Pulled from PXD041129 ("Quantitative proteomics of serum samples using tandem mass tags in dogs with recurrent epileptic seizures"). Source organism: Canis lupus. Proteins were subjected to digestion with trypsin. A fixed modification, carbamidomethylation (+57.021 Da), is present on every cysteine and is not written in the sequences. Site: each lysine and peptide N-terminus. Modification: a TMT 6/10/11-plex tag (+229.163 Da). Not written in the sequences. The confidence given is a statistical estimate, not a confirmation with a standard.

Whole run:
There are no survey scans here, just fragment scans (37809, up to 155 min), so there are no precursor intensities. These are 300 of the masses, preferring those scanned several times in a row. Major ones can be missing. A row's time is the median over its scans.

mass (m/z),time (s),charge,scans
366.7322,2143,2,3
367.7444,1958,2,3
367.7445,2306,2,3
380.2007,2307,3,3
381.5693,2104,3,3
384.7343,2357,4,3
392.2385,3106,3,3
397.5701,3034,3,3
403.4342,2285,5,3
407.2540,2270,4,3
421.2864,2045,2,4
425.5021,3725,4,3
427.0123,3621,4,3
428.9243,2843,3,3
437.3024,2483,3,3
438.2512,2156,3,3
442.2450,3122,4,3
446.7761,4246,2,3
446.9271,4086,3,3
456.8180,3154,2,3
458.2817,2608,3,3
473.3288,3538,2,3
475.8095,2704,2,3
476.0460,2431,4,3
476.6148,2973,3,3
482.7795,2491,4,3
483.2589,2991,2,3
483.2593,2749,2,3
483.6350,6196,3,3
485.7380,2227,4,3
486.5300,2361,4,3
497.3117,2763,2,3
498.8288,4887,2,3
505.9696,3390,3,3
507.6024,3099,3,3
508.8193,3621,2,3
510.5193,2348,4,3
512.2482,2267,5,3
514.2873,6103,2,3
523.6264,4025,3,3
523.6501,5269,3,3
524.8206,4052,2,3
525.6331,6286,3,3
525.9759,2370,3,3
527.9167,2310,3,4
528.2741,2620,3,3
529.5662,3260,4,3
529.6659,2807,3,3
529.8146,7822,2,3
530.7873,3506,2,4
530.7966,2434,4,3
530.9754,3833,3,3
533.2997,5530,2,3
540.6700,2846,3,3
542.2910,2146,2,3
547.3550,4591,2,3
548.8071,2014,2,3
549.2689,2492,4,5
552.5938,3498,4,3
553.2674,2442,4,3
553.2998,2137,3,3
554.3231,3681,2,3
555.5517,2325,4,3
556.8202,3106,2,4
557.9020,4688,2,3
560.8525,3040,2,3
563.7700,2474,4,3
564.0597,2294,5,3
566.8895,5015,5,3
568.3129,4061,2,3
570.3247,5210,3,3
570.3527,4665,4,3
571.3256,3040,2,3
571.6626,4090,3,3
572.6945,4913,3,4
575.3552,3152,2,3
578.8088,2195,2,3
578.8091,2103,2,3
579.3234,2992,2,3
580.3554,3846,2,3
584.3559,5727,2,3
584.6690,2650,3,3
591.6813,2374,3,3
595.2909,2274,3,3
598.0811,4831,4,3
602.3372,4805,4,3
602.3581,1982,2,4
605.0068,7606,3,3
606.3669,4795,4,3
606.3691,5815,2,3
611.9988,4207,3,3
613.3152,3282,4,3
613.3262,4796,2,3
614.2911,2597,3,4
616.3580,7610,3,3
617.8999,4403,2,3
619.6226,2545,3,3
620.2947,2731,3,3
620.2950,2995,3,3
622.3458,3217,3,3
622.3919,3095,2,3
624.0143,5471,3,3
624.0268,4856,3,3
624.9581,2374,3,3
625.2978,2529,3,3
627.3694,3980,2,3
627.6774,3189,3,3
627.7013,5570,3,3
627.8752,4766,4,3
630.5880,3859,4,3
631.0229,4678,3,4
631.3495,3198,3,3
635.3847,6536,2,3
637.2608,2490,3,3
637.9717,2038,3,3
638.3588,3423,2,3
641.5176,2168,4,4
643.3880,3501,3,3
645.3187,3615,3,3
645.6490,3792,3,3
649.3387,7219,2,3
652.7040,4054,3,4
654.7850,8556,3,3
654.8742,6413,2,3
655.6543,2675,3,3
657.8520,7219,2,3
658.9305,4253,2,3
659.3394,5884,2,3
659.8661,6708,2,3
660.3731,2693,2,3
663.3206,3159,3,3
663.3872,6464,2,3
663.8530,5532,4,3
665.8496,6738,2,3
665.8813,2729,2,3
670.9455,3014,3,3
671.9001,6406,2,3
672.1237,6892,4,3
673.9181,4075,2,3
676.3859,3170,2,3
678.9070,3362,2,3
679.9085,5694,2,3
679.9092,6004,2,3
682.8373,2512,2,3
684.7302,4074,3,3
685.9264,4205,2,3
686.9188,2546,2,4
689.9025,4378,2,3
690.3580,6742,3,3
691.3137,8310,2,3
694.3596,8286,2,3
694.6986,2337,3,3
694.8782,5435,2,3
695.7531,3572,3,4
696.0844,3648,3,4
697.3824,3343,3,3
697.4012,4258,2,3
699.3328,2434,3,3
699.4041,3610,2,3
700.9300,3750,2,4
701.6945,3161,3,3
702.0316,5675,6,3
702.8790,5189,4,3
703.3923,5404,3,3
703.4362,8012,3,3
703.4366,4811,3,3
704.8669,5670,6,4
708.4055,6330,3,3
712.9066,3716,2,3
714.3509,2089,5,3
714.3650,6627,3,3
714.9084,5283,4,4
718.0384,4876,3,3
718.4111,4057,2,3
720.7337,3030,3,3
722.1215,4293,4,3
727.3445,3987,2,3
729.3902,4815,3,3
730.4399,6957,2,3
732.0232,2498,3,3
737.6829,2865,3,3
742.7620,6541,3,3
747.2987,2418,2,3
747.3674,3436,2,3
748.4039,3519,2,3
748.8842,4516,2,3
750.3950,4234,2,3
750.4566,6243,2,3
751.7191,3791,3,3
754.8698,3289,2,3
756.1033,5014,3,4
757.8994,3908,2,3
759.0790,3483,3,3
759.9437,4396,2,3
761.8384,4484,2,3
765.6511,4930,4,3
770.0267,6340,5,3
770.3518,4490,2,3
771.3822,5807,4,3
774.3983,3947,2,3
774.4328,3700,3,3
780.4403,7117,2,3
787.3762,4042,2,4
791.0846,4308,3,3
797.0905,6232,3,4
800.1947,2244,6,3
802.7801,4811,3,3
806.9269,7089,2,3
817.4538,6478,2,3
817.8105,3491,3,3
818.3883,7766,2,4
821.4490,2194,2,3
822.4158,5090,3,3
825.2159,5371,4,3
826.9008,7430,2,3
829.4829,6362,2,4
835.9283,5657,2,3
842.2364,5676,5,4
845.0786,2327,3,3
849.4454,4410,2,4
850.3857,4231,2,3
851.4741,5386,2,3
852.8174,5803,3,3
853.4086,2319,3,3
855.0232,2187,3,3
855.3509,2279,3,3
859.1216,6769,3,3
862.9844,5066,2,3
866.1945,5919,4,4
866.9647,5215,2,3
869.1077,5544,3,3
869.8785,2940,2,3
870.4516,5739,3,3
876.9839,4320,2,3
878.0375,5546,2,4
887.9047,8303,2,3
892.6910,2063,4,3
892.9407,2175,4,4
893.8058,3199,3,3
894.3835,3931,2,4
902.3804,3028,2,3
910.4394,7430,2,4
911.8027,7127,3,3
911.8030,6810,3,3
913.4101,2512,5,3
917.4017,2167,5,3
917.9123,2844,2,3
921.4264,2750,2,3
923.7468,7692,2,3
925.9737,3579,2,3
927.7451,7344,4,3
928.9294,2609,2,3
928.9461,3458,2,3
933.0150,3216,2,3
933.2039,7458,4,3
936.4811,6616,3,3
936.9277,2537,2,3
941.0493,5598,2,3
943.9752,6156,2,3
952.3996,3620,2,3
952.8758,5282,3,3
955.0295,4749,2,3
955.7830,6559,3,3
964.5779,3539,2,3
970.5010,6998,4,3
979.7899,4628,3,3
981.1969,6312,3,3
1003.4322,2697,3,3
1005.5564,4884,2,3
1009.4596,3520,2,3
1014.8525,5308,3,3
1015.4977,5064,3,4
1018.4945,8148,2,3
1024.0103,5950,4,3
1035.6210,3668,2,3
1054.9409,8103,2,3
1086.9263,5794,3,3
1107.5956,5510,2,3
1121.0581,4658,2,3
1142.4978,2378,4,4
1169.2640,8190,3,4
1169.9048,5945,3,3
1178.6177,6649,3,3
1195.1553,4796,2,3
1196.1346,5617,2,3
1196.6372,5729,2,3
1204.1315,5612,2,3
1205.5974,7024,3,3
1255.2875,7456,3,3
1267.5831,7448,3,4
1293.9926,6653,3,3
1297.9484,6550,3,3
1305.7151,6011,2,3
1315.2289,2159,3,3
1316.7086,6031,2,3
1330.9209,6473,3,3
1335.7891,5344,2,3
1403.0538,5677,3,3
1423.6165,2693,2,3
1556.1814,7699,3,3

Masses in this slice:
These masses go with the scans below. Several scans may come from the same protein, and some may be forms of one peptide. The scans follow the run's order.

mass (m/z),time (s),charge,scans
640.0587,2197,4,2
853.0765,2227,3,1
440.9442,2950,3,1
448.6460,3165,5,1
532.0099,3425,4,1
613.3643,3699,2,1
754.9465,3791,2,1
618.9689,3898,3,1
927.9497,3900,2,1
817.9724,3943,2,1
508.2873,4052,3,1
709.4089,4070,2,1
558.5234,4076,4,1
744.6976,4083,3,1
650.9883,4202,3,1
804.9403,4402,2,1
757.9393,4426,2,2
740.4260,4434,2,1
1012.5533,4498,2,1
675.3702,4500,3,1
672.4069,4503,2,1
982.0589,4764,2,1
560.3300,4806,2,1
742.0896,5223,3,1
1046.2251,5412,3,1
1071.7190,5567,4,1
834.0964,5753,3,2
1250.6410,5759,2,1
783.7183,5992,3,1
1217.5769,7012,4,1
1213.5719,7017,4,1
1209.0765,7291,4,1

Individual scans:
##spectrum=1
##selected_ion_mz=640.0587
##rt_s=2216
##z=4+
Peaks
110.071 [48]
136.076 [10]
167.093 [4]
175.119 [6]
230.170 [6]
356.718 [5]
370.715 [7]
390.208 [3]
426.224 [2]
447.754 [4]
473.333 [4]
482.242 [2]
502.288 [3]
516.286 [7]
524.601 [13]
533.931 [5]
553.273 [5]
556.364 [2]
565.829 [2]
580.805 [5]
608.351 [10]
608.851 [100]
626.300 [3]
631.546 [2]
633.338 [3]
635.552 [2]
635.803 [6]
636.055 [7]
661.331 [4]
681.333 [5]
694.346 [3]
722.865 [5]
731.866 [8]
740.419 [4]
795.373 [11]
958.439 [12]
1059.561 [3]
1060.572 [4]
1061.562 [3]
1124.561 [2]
Peptide call: RPGAEPGHEGSTGHYNQYSQR [99%]
Fragment ions: 110.07 (Imm-H), 136.08 (Imm-Y), 175.12 (y1), 230.17 (whole tag), 370.72 (b5++), 390.21 (y3), 447.75 (b7++), 516.29 (b8++), 533.93 (b14+++), 553.27 (y4), 580.81 (b9++), 626.30 (b16+++), 635.55 (p-H2O++++), 635.80 (p-NH3++++), 636.06 (p-NH3++++ M+1), 681.33 (y5), 694.35 (b12-H2O++), 722.87 (b13-H2O++), 731.87 (b13++), 740.42 (b5), 795.37 (y6), 958.44 (y7)

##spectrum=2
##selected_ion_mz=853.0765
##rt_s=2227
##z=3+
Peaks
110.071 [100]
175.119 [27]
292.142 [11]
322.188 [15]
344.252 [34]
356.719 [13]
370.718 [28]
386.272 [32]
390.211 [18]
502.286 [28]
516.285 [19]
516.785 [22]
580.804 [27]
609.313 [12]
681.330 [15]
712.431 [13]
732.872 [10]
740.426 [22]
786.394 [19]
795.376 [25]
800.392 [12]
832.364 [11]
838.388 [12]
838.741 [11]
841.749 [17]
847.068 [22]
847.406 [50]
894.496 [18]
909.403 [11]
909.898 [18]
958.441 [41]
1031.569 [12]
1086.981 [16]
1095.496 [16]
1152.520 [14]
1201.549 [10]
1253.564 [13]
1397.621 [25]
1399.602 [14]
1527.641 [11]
The same neutral mass as scan 1, at another charge and at about the same time. Recurring here: that scan's b5++, b8++, b9++, y1, y3, y5, y6 and y7.
Peptide call: RPGAEPGHEGSTGHYNQYSQR [99%]
Fragment ions: 110.07 (Imm-H), 175.12 (y1), 292.14 (internal PGH), 370.72 (b5++), 386.27 (b1), 390.21 (y3), 516.29 (b8++), 516.79 (b8++ M+1), 580.80 (b9++), 609.31 (b10++), 681.33 (y5), 712.43 (a5), 740.43 (b5), 795.38 (y6), 800.39 (b14++), 832.36 (y14++), 847.07 (p-H2O+++), 847.41 (p-NH3+++), 894.50 (b7), 909.40 (y16++), 909.90 (y16++ M+1), 958.44 (y7), 1031.57 (b8), 1095.50 (y8), 1152.52 (y9), 1253.56 (y10), 1397.62 (y12)

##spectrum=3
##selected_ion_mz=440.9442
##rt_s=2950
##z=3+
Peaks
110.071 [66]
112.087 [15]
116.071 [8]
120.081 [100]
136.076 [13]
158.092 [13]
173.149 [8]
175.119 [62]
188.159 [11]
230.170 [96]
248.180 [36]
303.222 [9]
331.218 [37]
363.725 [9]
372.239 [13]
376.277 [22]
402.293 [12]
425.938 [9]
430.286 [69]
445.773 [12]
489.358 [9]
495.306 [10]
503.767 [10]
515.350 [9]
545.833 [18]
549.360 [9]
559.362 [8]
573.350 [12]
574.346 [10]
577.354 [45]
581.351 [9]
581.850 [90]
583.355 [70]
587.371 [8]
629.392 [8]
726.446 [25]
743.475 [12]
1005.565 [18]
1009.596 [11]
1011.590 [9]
Peptide call: TVFPNKR as its M+1 isotope [95%]
Fragment ions: 112.09 (Imm-R-NH3), 120.08 (Imm-F), 158.09 (y1-NH3), 175.12 (y1), 230.17 (whole tag), 303.22 (a1), 331.22 (b1), 363.73 (y4-NH3++), 372.24 (y4++), 402.29 (a2), 430.29 (b2), 445.77 (y5++), 495.31 (y6++), 515.35 (y2-NH3), 549.36 (a3), 573.35 (b6++), 577.35 (b3), 629.39 (y3-NH3), 726.45 (y4-NH3), 743.48 (y4)

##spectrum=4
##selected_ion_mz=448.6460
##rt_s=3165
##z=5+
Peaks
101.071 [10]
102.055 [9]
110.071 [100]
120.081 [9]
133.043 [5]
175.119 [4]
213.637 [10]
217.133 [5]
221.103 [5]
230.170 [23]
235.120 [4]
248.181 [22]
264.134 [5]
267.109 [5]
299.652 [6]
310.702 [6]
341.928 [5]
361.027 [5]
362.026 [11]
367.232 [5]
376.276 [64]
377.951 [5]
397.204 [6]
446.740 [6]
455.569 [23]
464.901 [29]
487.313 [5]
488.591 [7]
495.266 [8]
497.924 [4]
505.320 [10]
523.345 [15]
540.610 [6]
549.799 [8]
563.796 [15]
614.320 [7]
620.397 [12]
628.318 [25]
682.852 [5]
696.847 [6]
Peptide call: DRYEVPHEHVQPFK [99%]
Fragment ions: 101.07 (Imm-Q), 102.06 (Imm-E), 110.07 (Imm-H), 120.08 (Imm-F), 230.17 (whole tag), 235.12 (internal PH), 267.11 (internal HE), 310.70 (y3++), 376.28 (y1), 397.20 (b4++), 446.74 (b5++), 464.90 (b9+++), 495.27 (b6++), 497.92 (b10+++), 523.35 (y2), 540.61 (b11+++), 563.80 (b7++), 620.40 (y3), 628.32 (b8++), 696.85 (b9++)

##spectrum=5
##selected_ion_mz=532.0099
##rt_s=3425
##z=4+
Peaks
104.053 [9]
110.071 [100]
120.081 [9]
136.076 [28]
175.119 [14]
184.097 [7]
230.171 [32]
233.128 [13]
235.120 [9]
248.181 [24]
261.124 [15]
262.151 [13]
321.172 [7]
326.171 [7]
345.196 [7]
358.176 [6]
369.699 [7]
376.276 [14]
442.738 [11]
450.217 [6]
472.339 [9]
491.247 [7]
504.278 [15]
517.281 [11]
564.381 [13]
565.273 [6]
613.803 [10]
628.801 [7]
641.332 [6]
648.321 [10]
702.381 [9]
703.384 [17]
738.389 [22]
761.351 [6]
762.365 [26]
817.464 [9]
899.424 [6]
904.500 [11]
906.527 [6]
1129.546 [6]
Peptide call: DATMNHPPYMPHLESR [99%]
Fragment ions: 104.05 (Imm-M), 110.07 (Imm-H), 136.08 (Imm-Y), 175.12 (y1), 230.17 (whole tag), 233.13 (internal PY-CO), 235.12 (internal HP), 261.12 (internal PY), 262.15 (y2), 321.17 (y5++), 345.20 (b1), 358.18 (internal PPY), 369.70 (y6++), 450.22 (b6++), 504.28 (y4), 517.28 (b3), 565.27 (y9++), 613.80 (y10++), 628.80 (b9++), 641.33 (y5), 648.32 (b4), 738.39 (y6), 762.37 (b5), 899.42 (b6), 1129.55 (y9)

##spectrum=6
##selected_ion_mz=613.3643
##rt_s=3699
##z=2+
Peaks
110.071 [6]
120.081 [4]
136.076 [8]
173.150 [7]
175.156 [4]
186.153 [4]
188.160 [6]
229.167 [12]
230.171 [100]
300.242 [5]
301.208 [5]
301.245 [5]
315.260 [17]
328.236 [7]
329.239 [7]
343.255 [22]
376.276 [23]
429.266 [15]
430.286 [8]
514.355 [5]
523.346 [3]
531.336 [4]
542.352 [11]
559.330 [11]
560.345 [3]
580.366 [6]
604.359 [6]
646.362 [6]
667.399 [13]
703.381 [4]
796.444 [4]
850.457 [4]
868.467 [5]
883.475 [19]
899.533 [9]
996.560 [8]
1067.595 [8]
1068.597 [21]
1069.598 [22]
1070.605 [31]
Peptide call: LSESGFK [99%]
Fragment ions: 120.08 (Imm-F), 230.17 (whole tag), 315.26 (a1), 343.26 (b1), 376.28 (y1), 430.29 (b2), 523.35 (y2), 531.34 (a3), 559.33 (b3), 580.37 (y3), 604.36 (p-H2O++), 646.36 (b4), 667.40 (y4), 703.38 (b5), 796.44 (y5), 850.46 (b6), 883.48 (y6)

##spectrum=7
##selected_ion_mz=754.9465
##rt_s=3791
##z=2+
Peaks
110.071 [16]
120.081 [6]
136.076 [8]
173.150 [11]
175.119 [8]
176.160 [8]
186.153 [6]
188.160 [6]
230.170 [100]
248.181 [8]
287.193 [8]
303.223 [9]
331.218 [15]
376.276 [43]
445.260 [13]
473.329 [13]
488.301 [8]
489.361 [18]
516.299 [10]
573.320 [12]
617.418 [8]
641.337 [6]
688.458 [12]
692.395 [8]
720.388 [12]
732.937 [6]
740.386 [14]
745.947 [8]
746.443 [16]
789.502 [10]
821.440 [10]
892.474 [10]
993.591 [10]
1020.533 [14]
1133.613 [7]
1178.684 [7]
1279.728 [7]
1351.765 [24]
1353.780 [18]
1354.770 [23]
Peptide call: TNAGFTAQLK [99%]
Fragment ions: 120.08 (Imm-F), 230.17 (whole tag), 303.22 (a1), 331.22 (b1), 376.28 (y1), 445.26 (b2), 488.30 (a3), 489.36 (y2), 516.30 (b3), 573.32 (b4), 617.42 (y3), 688.46 (y4), 692.40 (a5), 720.39 (b5), 745.95 (p-H2O++), 789.50 (y5), 821.44 (b6), 892.47 (b7), 993.59 (y7), 1020.53 (b8), 1133.61 (b9), 1178.68 (y9)

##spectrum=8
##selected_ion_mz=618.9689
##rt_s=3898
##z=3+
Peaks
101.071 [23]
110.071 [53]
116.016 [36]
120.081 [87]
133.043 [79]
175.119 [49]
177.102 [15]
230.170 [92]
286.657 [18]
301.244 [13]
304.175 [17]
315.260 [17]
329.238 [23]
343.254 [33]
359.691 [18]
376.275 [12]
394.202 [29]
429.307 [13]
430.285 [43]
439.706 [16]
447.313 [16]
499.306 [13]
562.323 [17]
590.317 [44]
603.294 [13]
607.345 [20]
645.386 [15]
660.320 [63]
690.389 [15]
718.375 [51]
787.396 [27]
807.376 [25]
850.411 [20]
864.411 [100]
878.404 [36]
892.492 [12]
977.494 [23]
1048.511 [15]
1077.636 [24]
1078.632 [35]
Peptide call: LSCQCLGFGSGHFR [99%]
Fragment ions: 101.07 (Imm-Q), 110.07 (Imm-H), 120.08 (Imm-F), 133.04 (Imm-C(cam)), 175.12 (y1), 230.17 (whole tag), 304.18 (y2-H2O), 315.26 (a1), 343.25 (b1), 430.29 (b2), 562.32 (a3), 590.32 (b3), 603.29 (y5), 660.32 (y6), 718.38 (b4), 850.41 (a5), 864.41 (y8), 878.40 (b5), 977.49 (y9), 1048.51 (b7)

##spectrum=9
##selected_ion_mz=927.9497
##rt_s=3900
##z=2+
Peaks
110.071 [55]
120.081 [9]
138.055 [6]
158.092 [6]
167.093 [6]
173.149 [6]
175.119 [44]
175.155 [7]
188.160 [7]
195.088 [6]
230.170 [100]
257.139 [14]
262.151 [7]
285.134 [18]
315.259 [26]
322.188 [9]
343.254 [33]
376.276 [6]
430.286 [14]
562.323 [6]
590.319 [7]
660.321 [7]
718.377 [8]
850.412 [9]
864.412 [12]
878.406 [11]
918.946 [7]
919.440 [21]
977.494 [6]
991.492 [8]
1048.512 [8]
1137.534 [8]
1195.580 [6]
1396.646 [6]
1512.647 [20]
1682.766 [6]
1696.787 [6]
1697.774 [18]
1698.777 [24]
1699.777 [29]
Same neutral mass as scan 8, at another charge and at about the same time. The peaks in common include scan 8's b3, b4, b5, b7, y1, y6, y8 and y9.
Peptide call: LSCQCLGFGSGHFR [99%]
Fragment ions: 110.07 (Imm-H), 120.08 (Imm-F), 158.09 (y1-NH3), 167.09 (internal GH-CO), 175.12 (y1), 195.09 (internal GH), 230.17 (whole tag), 257.14 (internal HF-CO), 285.13 (internal HF), 315.26 (a1), 322.19 (y2), 343.25 (b1), 430.29 (b2), 562.32 (a3), 590.32 (b3), 660.32 (y6), 718.38 (b4), 850.41 (a5), 864.41 (y8), 878.41 (b5), 918.95 (p-H2O++), 919.44 (p-NH3++), 977.49 (y9), 991.49 (b6), 1048.51 (b7), 1137.53 (y10), 1195.58 (b8), 1396.65 (b11), 1512.65 (y13)

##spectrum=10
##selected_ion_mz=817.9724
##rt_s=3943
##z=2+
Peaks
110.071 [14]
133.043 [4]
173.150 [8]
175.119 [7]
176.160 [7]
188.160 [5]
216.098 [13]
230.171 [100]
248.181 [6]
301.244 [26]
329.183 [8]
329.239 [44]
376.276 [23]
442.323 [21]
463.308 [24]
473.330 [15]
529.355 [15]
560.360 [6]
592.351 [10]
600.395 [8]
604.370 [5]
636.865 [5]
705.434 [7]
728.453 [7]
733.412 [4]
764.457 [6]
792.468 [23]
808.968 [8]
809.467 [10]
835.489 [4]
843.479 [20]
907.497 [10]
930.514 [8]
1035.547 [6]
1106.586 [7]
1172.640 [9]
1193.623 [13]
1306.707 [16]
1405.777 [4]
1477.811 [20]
Peptide call: VLSAQDSLESK [99%]
Fragment ions: 230.17 (whole tag), 301.24 (a1), 329.24 (b1), 376.28 (y1), 442.32 (b2), 463.31 (y2), 529.36 (b3), 592.35 (y3), 600.40 (b4), 705.43 (y4), 728.45 (b5), 792.47 (y5), 808.97 (p-H2O++), 809.47 (p-NH3++), 843.48 (b6), 907.50 (y6), 930.51 (b7), 1035.55 (y7), 1106.59 (y8), 1172.64 (b9), 1193.62 (y9), 1306.71 (y10)

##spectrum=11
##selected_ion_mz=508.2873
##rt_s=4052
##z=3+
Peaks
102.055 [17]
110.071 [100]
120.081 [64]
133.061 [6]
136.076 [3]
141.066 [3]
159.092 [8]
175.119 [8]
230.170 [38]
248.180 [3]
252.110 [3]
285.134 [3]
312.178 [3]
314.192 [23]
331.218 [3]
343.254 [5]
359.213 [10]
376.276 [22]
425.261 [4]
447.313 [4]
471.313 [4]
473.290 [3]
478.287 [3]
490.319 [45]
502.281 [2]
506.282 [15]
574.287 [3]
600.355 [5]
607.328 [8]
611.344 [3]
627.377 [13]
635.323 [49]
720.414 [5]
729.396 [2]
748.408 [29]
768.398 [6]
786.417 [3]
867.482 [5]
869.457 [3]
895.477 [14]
Peptide call: EFELFHNK as its M+1 isotope [99%]
Fragment ions: 102.06 (Imm-E), 110.07 (Imm-H), 120.08 (Imm-F), 230.17 (whole tag), 252.11 (internal HN), 285.13 (internal FH), 314.19 (y3++), 331.22 (a1), 359.21 (b1), 376.28 (y1), 473.29 (y2-NH3), 478.29 (a2), 490.32 (y2), 502.28 (p-NH3+++), 506.28 (b2), 607.33 (a3), 627.38 (y3), 635.32 (b3), 720.41 (a4), 748.41 (b4), 867.48 (a5), 895.48 (b5)

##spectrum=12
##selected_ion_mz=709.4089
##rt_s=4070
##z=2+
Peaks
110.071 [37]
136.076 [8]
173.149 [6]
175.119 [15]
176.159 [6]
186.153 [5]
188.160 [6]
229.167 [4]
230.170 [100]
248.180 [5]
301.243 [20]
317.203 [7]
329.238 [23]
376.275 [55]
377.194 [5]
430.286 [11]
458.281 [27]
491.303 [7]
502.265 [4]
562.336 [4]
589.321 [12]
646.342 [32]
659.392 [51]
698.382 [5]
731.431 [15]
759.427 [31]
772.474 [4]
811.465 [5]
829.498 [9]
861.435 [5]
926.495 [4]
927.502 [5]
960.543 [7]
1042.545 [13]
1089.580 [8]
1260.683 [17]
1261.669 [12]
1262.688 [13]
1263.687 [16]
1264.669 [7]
Peptide call: VEMGLPADK [99%]
Fragment ions: 230.17 (whole tag), 301.24 (a1), 329.24 (b1), 376.28 (y1), 430.29 (a2), 458.28 (b2), 491.30 (y2), 562.34 (y3), 589.32 (b3), 646.34 (b4), 659.39 (y4), 731.43 (a5), 759.43 (b5), 772.47 (y5), 829.50 (y6), 960.54 (y7), 1042.55 (b8), 1089.58 (y8)

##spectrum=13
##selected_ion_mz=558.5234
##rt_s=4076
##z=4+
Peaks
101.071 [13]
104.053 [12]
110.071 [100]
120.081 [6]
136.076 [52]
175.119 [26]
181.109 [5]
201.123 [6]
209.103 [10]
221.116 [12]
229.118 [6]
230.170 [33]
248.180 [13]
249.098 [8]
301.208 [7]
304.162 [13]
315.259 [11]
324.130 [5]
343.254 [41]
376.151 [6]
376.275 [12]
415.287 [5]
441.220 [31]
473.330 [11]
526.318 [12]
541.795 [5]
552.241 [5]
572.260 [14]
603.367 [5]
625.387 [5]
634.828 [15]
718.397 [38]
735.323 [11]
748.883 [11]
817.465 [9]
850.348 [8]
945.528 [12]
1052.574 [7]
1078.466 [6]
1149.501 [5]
Peptide call: LPYDVQHADIDYMHER [99%]
Fragment ions: 101.07 (Imm-Q), 104.05 (Imm-M), 110.07 (Imm-H), 136.08 (Imm-Y), 175.12 (y1), 181.11 (internal HA-CO), 201.12 (internal DI-CO), 209.10 (internal HA), 221.12 (y3++), 229.12 (internal DI), 230.17 (whole tag), 304.16 (y2), 315.26 (a1), 324.13 (internal HAD), 343.25 (b1), 376.15 (internal PYD), 441.22 (y3), 541.80 (b7++), 572.26 (y4), 603.37 (b3), 634.83 (b9++), 718.40 (b4), 735.32 (y5), 748.88 (b11++), 817.47 (b5), 850.35 (y6), 945.53 (b6), 1078.47 (y8), 1149.50 (y9)

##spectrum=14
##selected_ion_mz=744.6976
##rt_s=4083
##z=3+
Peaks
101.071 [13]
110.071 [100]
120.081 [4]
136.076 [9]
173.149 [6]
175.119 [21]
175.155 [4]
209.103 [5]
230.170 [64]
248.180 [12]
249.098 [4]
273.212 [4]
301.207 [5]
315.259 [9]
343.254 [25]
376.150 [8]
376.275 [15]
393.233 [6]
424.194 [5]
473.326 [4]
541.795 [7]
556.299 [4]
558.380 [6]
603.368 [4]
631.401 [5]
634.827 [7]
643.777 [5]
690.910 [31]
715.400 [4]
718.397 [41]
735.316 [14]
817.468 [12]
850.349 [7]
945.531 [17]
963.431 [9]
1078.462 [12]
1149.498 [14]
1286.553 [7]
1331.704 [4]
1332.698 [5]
Peptide call: LPYDVQHADIDYMHER as its M+1 isotope [99%]
Fragment ions: 101.07 (Imm-Q), 110.07 (Imm-H), 136.08 (Imm-Y), 175.12 (y1), 209.10 (internal HA), 230.17 (whole tag), 315.26 (a1), 343.25 (b1), 376.15 (internal PYD), 424.19 (y3-NH3), 541.80 (b7++), 603.37 (b3), 634.83 (b9++), 643.78 (y10++), 718.40 (b4), 735.32 (y5), 817.47 (b5), 850.35 (y6), 945.53 (b6), 963.43 (y7), 1078.46 (y8), 1149.50 (y9), 1286.55 (y10)

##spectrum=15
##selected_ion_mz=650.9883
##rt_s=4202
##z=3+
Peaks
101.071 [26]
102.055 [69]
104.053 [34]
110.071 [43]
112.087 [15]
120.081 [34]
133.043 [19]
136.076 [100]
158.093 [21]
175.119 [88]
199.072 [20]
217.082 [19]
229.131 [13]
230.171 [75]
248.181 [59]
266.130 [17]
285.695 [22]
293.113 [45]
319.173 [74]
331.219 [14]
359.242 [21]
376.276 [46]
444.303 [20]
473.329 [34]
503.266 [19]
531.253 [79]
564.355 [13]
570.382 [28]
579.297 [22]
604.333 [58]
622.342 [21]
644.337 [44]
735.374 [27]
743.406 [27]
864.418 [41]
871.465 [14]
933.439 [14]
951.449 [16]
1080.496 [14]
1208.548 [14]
Peptide call: TLCMESEQVLPDGSR [99%]
Fragment ions: 101.07 (Imm-Q), 102.06 (Imm-E), 104.05 (Imm-M), 112.09 (Imm-R-NH3), 133.04 (Imm-C(cam)), 158.09 (y1-NH3), 175.12 (y1), 199.07 (internal ES-H2O), 217.08 (internal ES), 230.17 (whole tag), 266.13 (y5++), 319.17 (y3), 331.22 (b1), 444.30 (b2), 531.25 (y5), 604.33 (b3), 644.34 (y6), 735.37 (b4), 743.41 (y7), 864.42 (b5), 871.47 (y8), 933.44 (b6-H2O), 951.45 (b6), 1080.50 (b7), 1208.55 (b8)

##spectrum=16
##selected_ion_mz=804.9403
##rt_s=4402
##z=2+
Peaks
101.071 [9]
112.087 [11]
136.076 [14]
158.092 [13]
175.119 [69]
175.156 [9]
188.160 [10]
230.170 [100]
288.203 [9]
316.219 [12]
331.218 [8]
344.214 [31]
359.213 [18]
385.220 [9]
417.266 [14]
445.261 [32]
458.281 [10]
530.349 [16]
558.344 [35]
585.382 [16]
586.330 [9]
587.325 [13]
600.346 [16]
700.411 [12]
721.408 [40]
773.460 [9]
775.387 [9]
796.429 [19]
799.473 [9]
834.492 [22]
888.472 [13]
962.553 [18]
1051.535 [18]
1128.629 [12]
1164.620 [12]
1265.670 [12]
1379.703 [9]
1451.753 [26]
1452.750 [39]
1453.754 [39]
Peptide call: NTLYLQMNNLR [99%]
Fragment ions: 101.07 (Imm-Q), 112.09 (Imm-R-NH3), 136.08 (Imm-Y), 158.09 (y1-NH3), 175.12 (y1), 230.17 (whole tag), 288.20 (y2), 316.22 (a1), 344.21 (b1), 385.22 (y3-NH3), 417.27 (a2), 445.26 (b2), 530.35 (a3), 558.34 (b3), 721.41 (b4), 775.39 (y6), 796.43 (p-NH3++), 834.49 (b5), 888.47 (y7), 962.55 (b6), 1051.54 (y8), 1164.62 (y9), 1265.67 (y10)

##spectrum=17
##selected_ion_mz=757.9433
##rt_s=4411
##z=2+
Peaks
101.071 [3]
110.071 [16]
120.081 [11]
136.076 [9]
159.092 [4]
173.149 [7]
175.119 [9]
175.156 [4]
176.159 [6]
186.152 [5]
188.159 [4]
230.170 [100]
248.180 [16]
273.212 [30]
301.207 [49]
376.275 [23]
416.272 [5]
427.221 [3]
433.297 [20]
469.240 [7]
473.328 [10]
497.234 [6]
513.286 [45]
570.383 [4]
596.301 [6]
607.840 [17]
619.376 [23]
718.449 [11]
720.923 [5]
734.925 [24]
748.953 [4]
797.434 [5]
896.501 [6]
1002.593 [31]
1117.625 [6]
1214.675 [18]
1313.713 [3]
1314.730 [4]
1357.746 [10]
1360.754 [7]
Peptide call: APN[Deamidated]GGGIVWGK [99%]
Fragment ions: 159.09 (Imm-W), 230.17 (whole tag), 273.21 (a1), 301.21 (b1), 376.28 (y1), 416.27 (y5++), 433.30 (y2), 497.23 (internal PN[Deamidated]GGGI), 513.29 (b3), 607.84 (y10++), 619.38 (y3), 718.45 (y4), 797.43 (b7), 896.50 (b8), 1002.59 (y8), 1117.63 (y9), 1214.68 (y10)

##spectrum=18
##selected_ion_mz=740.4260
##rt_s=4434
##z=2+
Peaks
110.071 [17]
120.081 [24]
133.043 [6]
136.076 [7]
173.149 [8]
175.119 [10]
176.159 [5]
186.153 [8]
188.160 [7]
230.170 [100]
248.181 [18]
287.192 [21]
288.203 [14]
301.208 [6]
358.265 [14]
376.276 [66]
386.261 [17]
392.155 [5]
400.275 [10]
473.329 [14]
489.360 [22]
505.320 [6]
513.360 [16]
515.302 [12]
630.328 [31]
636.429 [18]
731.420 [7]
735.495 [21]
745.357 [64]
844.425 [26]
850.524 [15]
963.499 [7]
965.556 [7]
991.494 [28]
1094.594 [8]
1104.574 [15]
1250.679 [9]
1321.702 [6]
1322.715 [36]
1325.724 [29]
Peptide call: GVEDDVFIK [99%]
Fragment ions: 120.08 (Imm-F), 230.17 (whole tag), 287.19 (b1), 358.27 (a2), 376.28 (y1), 386.26 (b2), 489.36 (y2), 515.30 (b3), 630.33 (b4), 636.43 (y3), 731.42 (p-H2O++), 735.50 (y4), 745.36 (b5), 844.43 (b6), 850.52 (y5), 963.50 (a7), 965.56 (y6), 991.49 (b7), 1094.59 (y7), 1104.57 (b8)

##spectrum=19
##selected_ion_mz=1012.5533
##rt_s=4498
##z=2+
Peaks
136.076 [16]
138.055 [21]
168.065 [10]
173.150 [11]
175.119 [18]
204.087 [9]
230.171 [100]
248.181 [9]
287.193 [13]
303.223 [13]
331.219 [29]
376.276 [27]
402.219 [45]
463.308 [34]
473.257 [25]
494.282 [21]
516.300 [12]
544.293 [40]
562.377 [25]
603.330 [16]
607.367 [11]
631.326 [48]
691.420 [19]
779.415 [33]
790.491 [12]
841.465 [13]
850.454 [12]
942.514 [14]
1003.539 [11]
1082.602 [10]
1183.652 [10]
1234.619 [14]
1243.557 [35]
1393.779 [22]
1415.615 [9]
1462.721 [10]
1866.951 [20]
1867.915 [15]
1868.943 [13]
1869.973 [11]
Peptide call: GDAASPLTYEVEVSK [99%]
Fragment ions: 136.08 (Imm-Y), 230.17 (whole tag), 287.19 (b1), 376.28 (y1), 402.22 (b2), 463.31 (y2), 473.26 (b3), 516.30 (a4), 544.29 (b4), 562.38 (y3), 603.33 (a5), 631.33 (b5), 691.42 (y4), 790.49 (y5), 841.47 (b7), 942.51 (b8), 1003.54 (p-H2O++), 1082.60 (y7), 1183.65 (y8), 1234.62 (b10), 1393.78 (y10), 1462.72 (b12)

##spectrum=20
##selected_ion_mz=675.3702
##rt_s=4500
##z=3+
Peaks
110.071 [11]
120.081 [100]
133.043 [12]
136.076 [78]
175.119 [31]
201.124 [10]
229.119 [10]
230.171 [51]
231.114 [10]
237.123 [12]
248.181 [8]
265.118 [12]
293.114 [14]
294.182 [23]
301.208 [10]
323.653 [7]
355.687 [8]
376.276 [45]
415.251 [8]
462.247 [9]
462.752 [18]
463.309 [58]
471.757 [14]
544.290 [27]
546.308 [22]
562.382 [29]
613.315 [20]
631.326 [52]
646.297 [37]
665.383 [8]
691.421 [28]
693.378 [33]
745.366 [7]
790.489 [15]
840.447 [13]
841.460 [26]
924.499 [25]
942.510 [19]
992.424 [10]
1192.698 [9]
Same neutral mass as scan 19, at another charge and at about the same time. Shared peaks include scan 19's b5, b7, b8, y1, y2, y3, y4 and y5.
Peptide call: GDAASPLTYEVEVSK [99%]
Fragment ions: 136.08 (Imm-Y), 201.12 (internal EV-CO), 229.12 (internal EV), 230.17 (whole tag), 237.12 (internal TY-CO), 265.12 (internal TY), 293.11 (internal YE), 376.28 (y1), 463.31 (y2), 544.29 (b4), 562.38 (y3), 613.32 (b5-H2O), 631.33 (b5), 691.42 (y4), 790.49 (y5), 841.46 (b7), 924.50 (b8-H2O), 942.51 (b8)

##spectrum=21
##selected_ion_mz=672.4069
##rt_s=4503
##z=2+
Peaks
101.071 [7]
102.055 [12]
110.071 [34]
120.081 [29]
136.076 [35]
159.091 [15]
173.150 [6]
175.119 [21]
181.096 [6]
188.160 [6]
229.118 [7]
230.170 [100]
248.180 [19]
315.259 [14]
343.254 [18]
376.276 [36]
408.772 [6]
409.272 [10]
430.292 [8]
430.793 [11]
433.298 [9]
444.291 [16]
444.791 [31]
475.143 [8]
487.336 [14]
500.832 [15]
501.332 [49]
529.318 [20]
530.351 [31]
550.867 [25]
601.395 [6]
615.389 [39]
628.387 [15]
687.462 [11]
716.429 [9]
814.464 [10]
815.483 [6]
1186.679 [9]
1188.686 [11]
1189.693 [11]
Peptide call: IGEVWPGK [99%]
Fragment ions: 102.06 (Imm-E), 159.09 (Imm-W), 230.17 (whole tag), 315.26 (a1), 343.25 (b1), 376.28 (y1), 433.30 (y2), 529.32 (b3), 530.35 (y3), 628.39 (b4), 716.43 (y4), 814.46 (b5)

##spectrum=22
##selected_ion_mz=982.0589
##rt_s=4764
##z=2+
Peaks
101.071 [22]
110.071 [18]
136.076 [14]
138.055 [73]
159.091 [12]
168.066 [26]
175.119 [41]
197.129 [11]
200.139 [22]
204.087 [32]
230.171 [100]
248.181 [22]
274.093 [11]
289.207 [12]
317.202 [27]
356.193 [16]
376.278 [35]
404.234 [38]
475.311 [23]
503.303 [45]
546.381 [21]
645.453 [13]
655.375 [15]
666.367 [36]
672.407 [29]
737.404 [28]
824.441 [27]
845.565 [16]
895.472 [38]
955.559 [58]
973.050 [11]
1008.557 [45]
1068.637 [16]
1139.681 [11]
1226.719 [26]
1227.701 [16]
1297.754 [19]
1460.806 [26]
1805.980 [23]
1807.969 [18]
Peptide call: SSVYASALPSVPVTSLR [99%]
Fragment ions: 136.08 (Imm-Y), 175.12 (y1), 197.13 (internal VP), 230.17 (whole tag), 289.21 (a1), 317.20 (b1), 404.23 (b2), 475.31 (a3), 503.30 (b3), 655.38 (y6-NH3), 666.37 (b4), 672.41 (y6), 737.40 (b5), 824.44 (b6), 895.47 (b7), 955.56 (y9), 973.05 (p-H2O++), 1008.56 (b8), 1068.64 (y10), 1139.68 (y11), 1226.72 (y12), 1297.75 (y13), 1460.81 (y14)

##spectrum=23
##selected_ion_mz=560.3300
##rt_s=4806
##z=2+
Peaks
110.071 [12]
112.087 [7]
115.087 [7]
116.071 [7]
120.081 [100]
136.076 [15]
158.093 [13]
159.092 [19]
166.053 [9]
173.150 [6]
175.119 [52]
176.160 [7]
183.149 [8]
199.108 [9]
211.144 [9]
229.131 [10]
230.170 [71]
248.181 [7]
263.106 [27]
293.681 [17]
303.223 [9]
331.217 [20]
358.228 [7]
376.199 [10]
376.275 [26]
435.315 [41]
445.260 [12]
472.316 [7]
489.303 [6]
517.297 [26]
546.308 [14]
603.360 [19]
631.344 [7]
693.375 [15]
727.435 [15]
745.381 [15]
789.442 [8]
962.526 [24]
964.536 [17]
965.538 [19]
Peptide call: TWPIFAR [98%]
Fragment ions: 112.09 (Imm-R-NH3), 120.08 (Imm-F), 158.09 (y1-NH3), 159.09 (Imm-W), 175.12 (y1), 183.15 (internal PI-CO), 211.14 (internal PI), 229.13 (y2-NH3), 230.17 (whole tag), 303.22 (a1), 331.22 (b1), 376.20 (y3-NH3), 489.30 (a2), 517.30 (b2), 603.36 (y5), 727.44 (b4), 789.44 (y6)

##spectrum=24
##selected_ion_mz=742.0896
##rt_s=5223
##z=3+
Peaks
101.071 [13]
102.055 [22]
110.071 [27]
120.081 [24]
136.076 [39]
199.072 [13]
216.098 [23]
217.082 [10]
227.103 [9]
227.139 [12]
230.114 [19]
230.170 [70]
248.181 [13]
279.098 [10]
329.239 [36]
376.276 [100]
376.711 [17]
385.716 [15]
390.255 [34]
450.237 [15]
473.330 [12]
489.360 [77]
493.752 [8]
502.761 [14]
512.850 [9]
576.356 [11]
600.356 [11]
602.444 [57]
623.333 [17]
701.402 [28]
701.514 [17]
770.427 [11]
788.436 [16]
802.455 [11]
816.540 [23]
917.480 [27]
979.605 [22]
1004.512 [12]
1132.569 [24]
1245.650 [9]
Peptide call: VPSSTSESQLYDVLIK [99%]
Fragment ions: 101.07 (Imm-Q), 102.06 (Imm-E), 136.08 (Imm-Y), 199.07 (internal SE-H2O), 216.10 (internal SQ), 217.08 (internal SE), 230.17 (whole tag), 279.10 (internal YD), 329.24 (b1), 376.28 (y1), 489.36 (y2), 600.36 (b4), 602.44 (y3), 701.40 (b5), 701.51 (y4), 770.43 (b6-H2O), 788.44 (b6), 816.54 (y5), 917.48 (b7), 979.61 (y6), 1004.51 (b8), 1132.57 (b9), 1245.65 (b10)

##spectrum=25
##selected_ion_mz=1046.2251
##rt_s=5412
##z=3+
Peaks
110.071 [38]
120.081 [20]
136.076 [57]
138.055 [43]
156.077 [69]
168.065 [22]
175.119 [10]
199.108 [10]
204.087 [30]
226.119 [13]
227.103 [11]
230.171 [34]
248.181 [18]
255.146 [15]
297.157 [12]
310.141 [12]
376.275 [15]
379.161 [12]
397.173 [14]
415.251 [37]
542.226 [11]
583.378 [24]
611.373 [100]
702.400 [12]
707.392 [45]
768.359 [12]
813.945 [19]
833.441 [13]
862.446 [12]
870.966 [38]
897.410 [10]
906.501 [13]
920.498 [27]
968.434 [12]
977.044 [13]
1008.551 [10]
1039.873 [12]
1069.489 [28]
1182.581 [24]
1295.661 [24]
Peptide call: RLPSPSLFGNDVNNVLLTAEYQTSNR as its M+2 isotope [90%]
Fragment ions: 120.08 (Imm-F), 136.08 (Imm-Y), 175.12 (y1), 230.17 (whole tag), 707.39 (b11++), 768.36 (y6), 813.95 (b13++), 862.45 (b14-NH3++), 870.97 (b14++), 897.41 (y7), 920.50 (b15++), 968.43 (y8), 977.04 (b16++), 1039.87 (p-NH3+++), 1069.49 (y9), 1182.58 (y10), 1295.66 (y11)

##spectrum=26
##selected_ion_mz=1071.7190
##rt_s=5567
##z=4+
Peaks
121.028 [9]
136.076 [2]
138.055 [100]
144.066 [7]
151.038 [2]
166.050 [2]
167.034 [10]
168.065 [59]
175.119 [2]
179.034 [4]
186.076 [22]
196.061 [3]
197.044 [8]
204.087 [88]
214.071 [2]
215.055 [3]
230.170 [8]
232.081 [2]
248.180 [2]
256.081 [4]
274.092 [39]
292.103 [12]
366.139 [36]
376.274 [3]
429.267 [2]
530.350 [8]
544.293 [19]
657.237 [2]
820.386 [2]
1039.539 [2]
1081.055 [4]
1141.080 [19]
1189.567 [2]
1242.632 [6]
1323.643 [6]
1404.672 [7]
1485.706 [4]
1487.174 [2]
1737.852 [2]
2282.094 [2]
Peptide call: AQDPASFGADSLLLN[Glycan:HexNAc4Hex5NeuAc2]SSR as its M+1 isotope [90%]
Fragment ions: 138.06 (HexNAc fragment oxonium), 144.07 (HexNAc fragment oxonium), 168.07 (HexNAc-2H2O oxonium), 175.12 (y1), 186.08 (HexNAc-H2O oxonium), 204.09 (HexNAc oxonium), 230.17 (whole tag), 274.09 (NeuAc-H2O oxonium), 292.10 (NeuAc oxonium), 366.14 (HexHexNAc oxonium), 429.27 (b2), 544.29 (b3), 657.24 (HexHexNAcNeuAc oxonium), 1039.54 (Y0++), 1141.08 (Y1++), 1189.57 (b10), 1242.63 (Y2++), 1323.64 (Y3++), 1404.67 (Y4++), 1485.71 (Y5++)

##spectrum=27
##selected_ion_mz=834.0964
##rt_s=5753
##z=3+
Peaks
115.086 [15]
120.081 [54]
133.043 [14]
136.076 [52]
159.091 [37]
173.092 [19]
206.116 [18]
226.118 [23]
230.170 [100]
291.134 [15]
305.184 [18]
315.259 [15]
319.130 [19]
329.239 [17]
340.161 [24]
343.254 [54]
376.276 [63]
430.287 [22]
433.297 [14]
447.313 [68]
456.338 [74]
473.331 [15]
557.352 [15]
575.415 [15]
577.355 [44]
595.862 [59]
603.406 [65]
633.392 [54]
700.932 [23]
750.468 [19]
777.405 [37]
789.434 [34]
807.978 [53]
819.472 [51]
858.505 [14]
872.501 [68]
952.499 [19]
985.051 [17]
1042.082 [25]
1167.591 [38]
Peptide call: TVFPDYTNPSCAVWWAK [98%]
Fragment ions: 120.08 (Imm-F), 133.04 (Imm-C(cam)), 136.08 (Imm-Y), 159.09 (Imm-W), 230.17 (whole tag), 376.28 (y1), 430.29 (b2), 447.31 (y2), 577.36 (b3), 633.39 (y3), 789.43 (b5), 819.47 (y4), 952.50 (b6), 1167.59 (b8)

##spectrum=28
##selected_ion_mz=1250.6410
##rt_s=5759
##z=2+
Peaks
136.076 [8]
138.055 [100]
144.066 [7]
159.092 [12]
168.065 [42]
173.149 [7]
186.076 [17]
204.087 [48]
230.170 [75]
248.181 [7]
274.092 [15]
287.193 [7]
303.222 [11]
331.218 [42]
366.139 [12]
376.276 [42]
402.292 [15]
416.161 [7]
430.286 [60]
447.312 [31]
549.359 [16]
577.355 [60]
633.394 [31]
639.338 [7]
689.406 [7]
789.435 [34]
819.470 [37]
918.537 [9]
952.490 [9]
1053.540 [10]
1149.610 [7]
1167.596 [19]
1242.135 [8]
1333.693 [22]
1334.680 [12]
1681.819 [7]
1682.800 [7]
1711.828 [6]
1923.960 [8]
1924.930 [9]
Same neutral mass as scan 27, at another charge and at about the same time. The peaks in common include that scan's b3, b5, b6, b8, y1, y2, y3 and y4.
Peptide call: TVFPDYTNPSCAVWWAK [99%]
Fragment ions: 136.08 (Imm-Y), 159.09 (Imm-W), 230.17 (whole tag), 303.22 (a1), 331.22 (b1), 376.28 (y1), 402.29 (a2), 416.16 (internal PSCA), 430.29 (b2), 447.31 (y2), 549.36 (a3), 577.36 (b3), 633.39 (y3), 789.44 (b5), 819.47 (y4), 918.54 (y5), 952.49 (b6), 1053.54 (b7), 1149.61 (y7), 1167.60 (b8), 1242.14 (p-NH3++), 1333.69 (y9), 1681.82 (b13), 1711.83 (y12)

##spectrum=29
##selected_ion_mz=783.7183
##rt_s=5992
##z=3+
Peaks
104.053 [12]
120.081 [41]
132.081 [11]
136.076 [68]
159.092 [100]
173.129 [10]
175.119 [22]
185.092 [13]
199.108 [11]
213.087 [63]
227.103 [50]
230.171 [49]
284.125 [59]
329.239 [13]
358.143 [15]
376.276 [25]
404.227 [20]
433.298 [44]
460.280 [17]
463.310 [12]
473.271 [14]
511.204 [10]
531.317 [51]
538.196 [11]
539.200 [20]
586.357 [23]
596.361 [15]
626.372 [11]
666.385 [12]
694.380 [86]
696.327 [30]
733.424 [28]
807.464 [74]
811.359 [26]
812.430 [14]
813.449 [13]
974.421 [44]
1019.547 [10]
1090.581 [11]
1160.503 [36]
Peptide call: VMAYIPDAVWYDYETGAR [99%]
Fragment ions: 104.05 (Imm-M), 136.08 (Imm-Y), 159.09 (Imm-W), 175.12 (y1), 185.09 (internal PD-CO), 213.09 (internal PD), 230.17 (whole tag), 284.13 (internal PDA), 329.24 (b1), 404.23 (y4), 460.28 (b2), 531.32 (b3), 666.39 (a4), 694.38 (b4), 696.33 (y6), 807.46 (b5), 811.36 (y7), 974.42 (y8), 1019.55 (b7), 1090.58 (b8), 1160.50 (y9)

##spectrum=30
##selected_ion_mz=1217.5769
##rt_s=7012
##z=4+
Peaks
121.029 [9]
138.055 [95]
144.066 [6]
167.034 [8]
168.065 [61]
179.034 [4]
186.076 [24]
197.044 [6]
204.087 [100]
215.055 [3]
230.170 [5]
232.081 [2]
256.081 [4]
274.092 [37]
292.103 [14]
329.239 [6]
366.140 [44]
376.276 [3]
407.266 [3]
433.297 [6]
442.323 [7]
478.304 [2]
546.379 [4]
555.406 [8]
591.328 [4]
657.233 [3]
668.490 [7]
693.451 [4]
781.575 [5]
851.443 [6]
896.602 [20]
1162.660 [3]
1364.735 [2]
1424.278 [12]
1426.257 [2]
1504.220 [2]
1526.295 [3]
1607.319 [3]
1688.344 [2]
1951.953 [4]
Peptide call: no peptide assigned

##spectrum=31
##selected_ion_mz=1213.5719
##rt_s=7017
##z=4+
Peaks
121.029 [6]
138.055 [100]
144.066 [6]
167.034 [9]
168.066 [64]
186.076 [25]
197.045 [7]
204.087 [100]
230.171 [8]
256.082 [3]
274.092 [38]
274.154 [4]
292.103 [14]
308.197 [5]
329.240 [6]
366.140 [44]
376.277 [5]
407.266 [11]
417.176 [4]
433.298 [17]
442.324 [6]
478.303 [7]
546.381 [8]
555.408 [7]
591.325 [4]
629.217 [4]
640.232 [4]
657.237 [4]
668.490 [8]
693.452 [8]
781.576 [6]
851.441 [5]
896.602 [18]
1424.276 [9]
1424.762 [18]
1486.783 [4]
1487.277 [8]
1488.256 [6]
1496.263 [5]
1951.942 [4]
Peptide call: unassigned

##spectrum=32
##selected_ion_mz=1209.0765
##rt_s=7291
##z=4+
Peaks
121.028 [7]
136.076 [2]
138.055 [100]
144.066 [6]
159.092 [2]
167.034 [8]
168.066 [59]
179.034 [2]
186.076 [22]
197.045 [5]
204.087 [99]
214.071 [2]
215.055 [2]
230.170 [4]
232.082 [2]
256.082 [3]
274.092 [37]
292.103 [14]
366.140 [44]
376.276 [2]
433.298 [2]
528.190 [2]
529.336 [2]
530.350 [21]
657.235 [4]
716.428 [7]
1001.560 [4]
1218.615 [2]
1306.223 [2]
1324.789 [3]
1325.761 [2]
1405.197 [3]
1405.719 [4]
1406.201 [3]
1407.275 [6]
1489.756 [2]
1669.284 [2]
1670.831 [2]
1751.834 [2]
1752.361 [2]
Peptide call: not identified

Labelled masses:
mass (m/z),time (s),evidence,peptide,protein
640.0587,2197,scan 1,RPGAEPGHEGSTGHYNQYSQR,FN1
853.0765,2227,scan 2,RPGAEPGHEGSTGHYNQYSQR,FN1
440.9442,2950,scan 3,TVFPNKR as its M+1 isotope,P-type domain-containing protein (A0A8C0QNL5)
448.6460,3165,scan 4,DRYEVPHEHVQPFK,P-type domain-containing protein (A0A8C0QNL5)
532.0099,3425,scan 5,DATMNHPPYMPHLESR,P-type domain-containing protein (A0A8C0QNL5)
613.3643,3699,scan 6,LSESGFK,FN1
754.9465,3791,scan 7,TNAGFTAQLK,P-type domain-containing protein (A0A8C0QNL5)
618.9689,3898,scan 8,LSCQCLGFGSGHFR,FN1
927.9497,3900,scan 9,LSCQCLGFGSGHFR,FN1
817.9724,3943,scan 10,VLSAQDSLESK,P-type domain-containing protein (A0A8C0QNL5)
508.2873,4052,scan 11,EFELFHNK as its M+1 isotope,P-type domain-containing protein (A0A8C0QNL5)
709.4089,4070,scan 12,VEMGLPADK,P-type domain-containing protein (A0A8C0QNL5)
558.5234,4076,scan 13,LPYDVQHADIDYMHER,P-type domain-containing protein (A0A8C0QNL5)
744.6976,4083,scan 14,LPYDVQHADIDYMHER as its M+1 isotope,P-type domain-containing protein (A0A8C0QNL5)
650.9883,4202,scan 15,TLCMESEQVLPDGSR,P-type domain-containing protein (A0A8C0QNL5)
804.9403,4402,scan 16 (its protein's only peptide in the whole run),NTLYLQMNNLR,Ig-like domain-containing protein (A0A8C0S727) (rests on one peptide)
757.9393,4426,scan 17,APN[Deamidated]GGGIVWGK,P-type domain-containing protein (A0A8C0QNL5)
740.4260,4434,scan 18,GVEDDVFIK,P-type domain-containing protein (A0A8C0QNL5)
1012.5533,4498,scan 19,GDAASPLTYEVEVSK,P-type domain-containing protein (A0A8C0QNL5)
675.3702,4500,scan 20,GDAASPLTYEVEVSK,P-type domain-containing protein (A0A8C0QNL5)
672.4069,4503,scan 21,IGEVWPGK,P-type domain-containing protein (A0A8C0QNL5)
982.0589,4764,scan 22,SSVYASALPSVPVTSLR,P-type domain-containing protein (A0A8C0QNL5)
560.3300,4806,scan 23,TWPIFAR,P-type domain-containing protein (A0A8C0QNL5)
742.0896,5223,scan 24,VPSSTSESQLYDVLIK,P-type domain-containing protein (A0A8C0QNL5)
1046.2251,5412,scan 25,RLPSPSLFGNDVNNVLLTAEYQTSNR as its M+2 isotope,P-type domain-containing protein (A0A8C0QNL5)
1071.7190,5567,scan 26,AQDPASFGADSLLLN[Glycan:HexNAc4Hex5NeuAc2]SSR as its M+1 isotope,P-type domain-containing protein (A0A8C0QNL5)
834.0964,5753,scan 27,TVFPDYTNPSCAVWWAK,P-type domain-containing protein (A0A8C0QNL5)
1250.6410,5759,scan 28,TVFPDYTNPSCAVWWAK,P-type domain-containing protein (A0A8C0QNL5)
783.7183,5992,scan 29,VMAYIPDAVWYDYETGAR,P-type domain-containing protein (A0A8C0QNL5)
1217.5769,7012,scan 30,unlabelled,-
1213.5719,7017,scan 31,unlabelled,-
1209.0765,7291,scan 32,unlabelled,-

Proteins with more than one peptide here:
- Scans 1, 2, 6, 8 and 9: 3 peptides of Fibronectin (FN1, Q28275). These scans cover residues 2047-2067 and 2158-2178 of its 2208 residues.
- Scans 3, 4, 5, 7, 10, 11, 12, 13, 14, 15, 17, 18, 19, 20, 21, 22, 23, 24, 25, 26, 27, 28 and 29: 20 peptides of P-type domain-containing protein (A0A8C0QNL5). These scans cover residues 32-42, 121-156, 167-195, 256-262, 379-394, 462-494, 574-580, 667-684, 751-768, 776-784, 997-1013, 1047-1062, 1308-1327, 1412-1427 and 1435-1449 of its 1831 residues.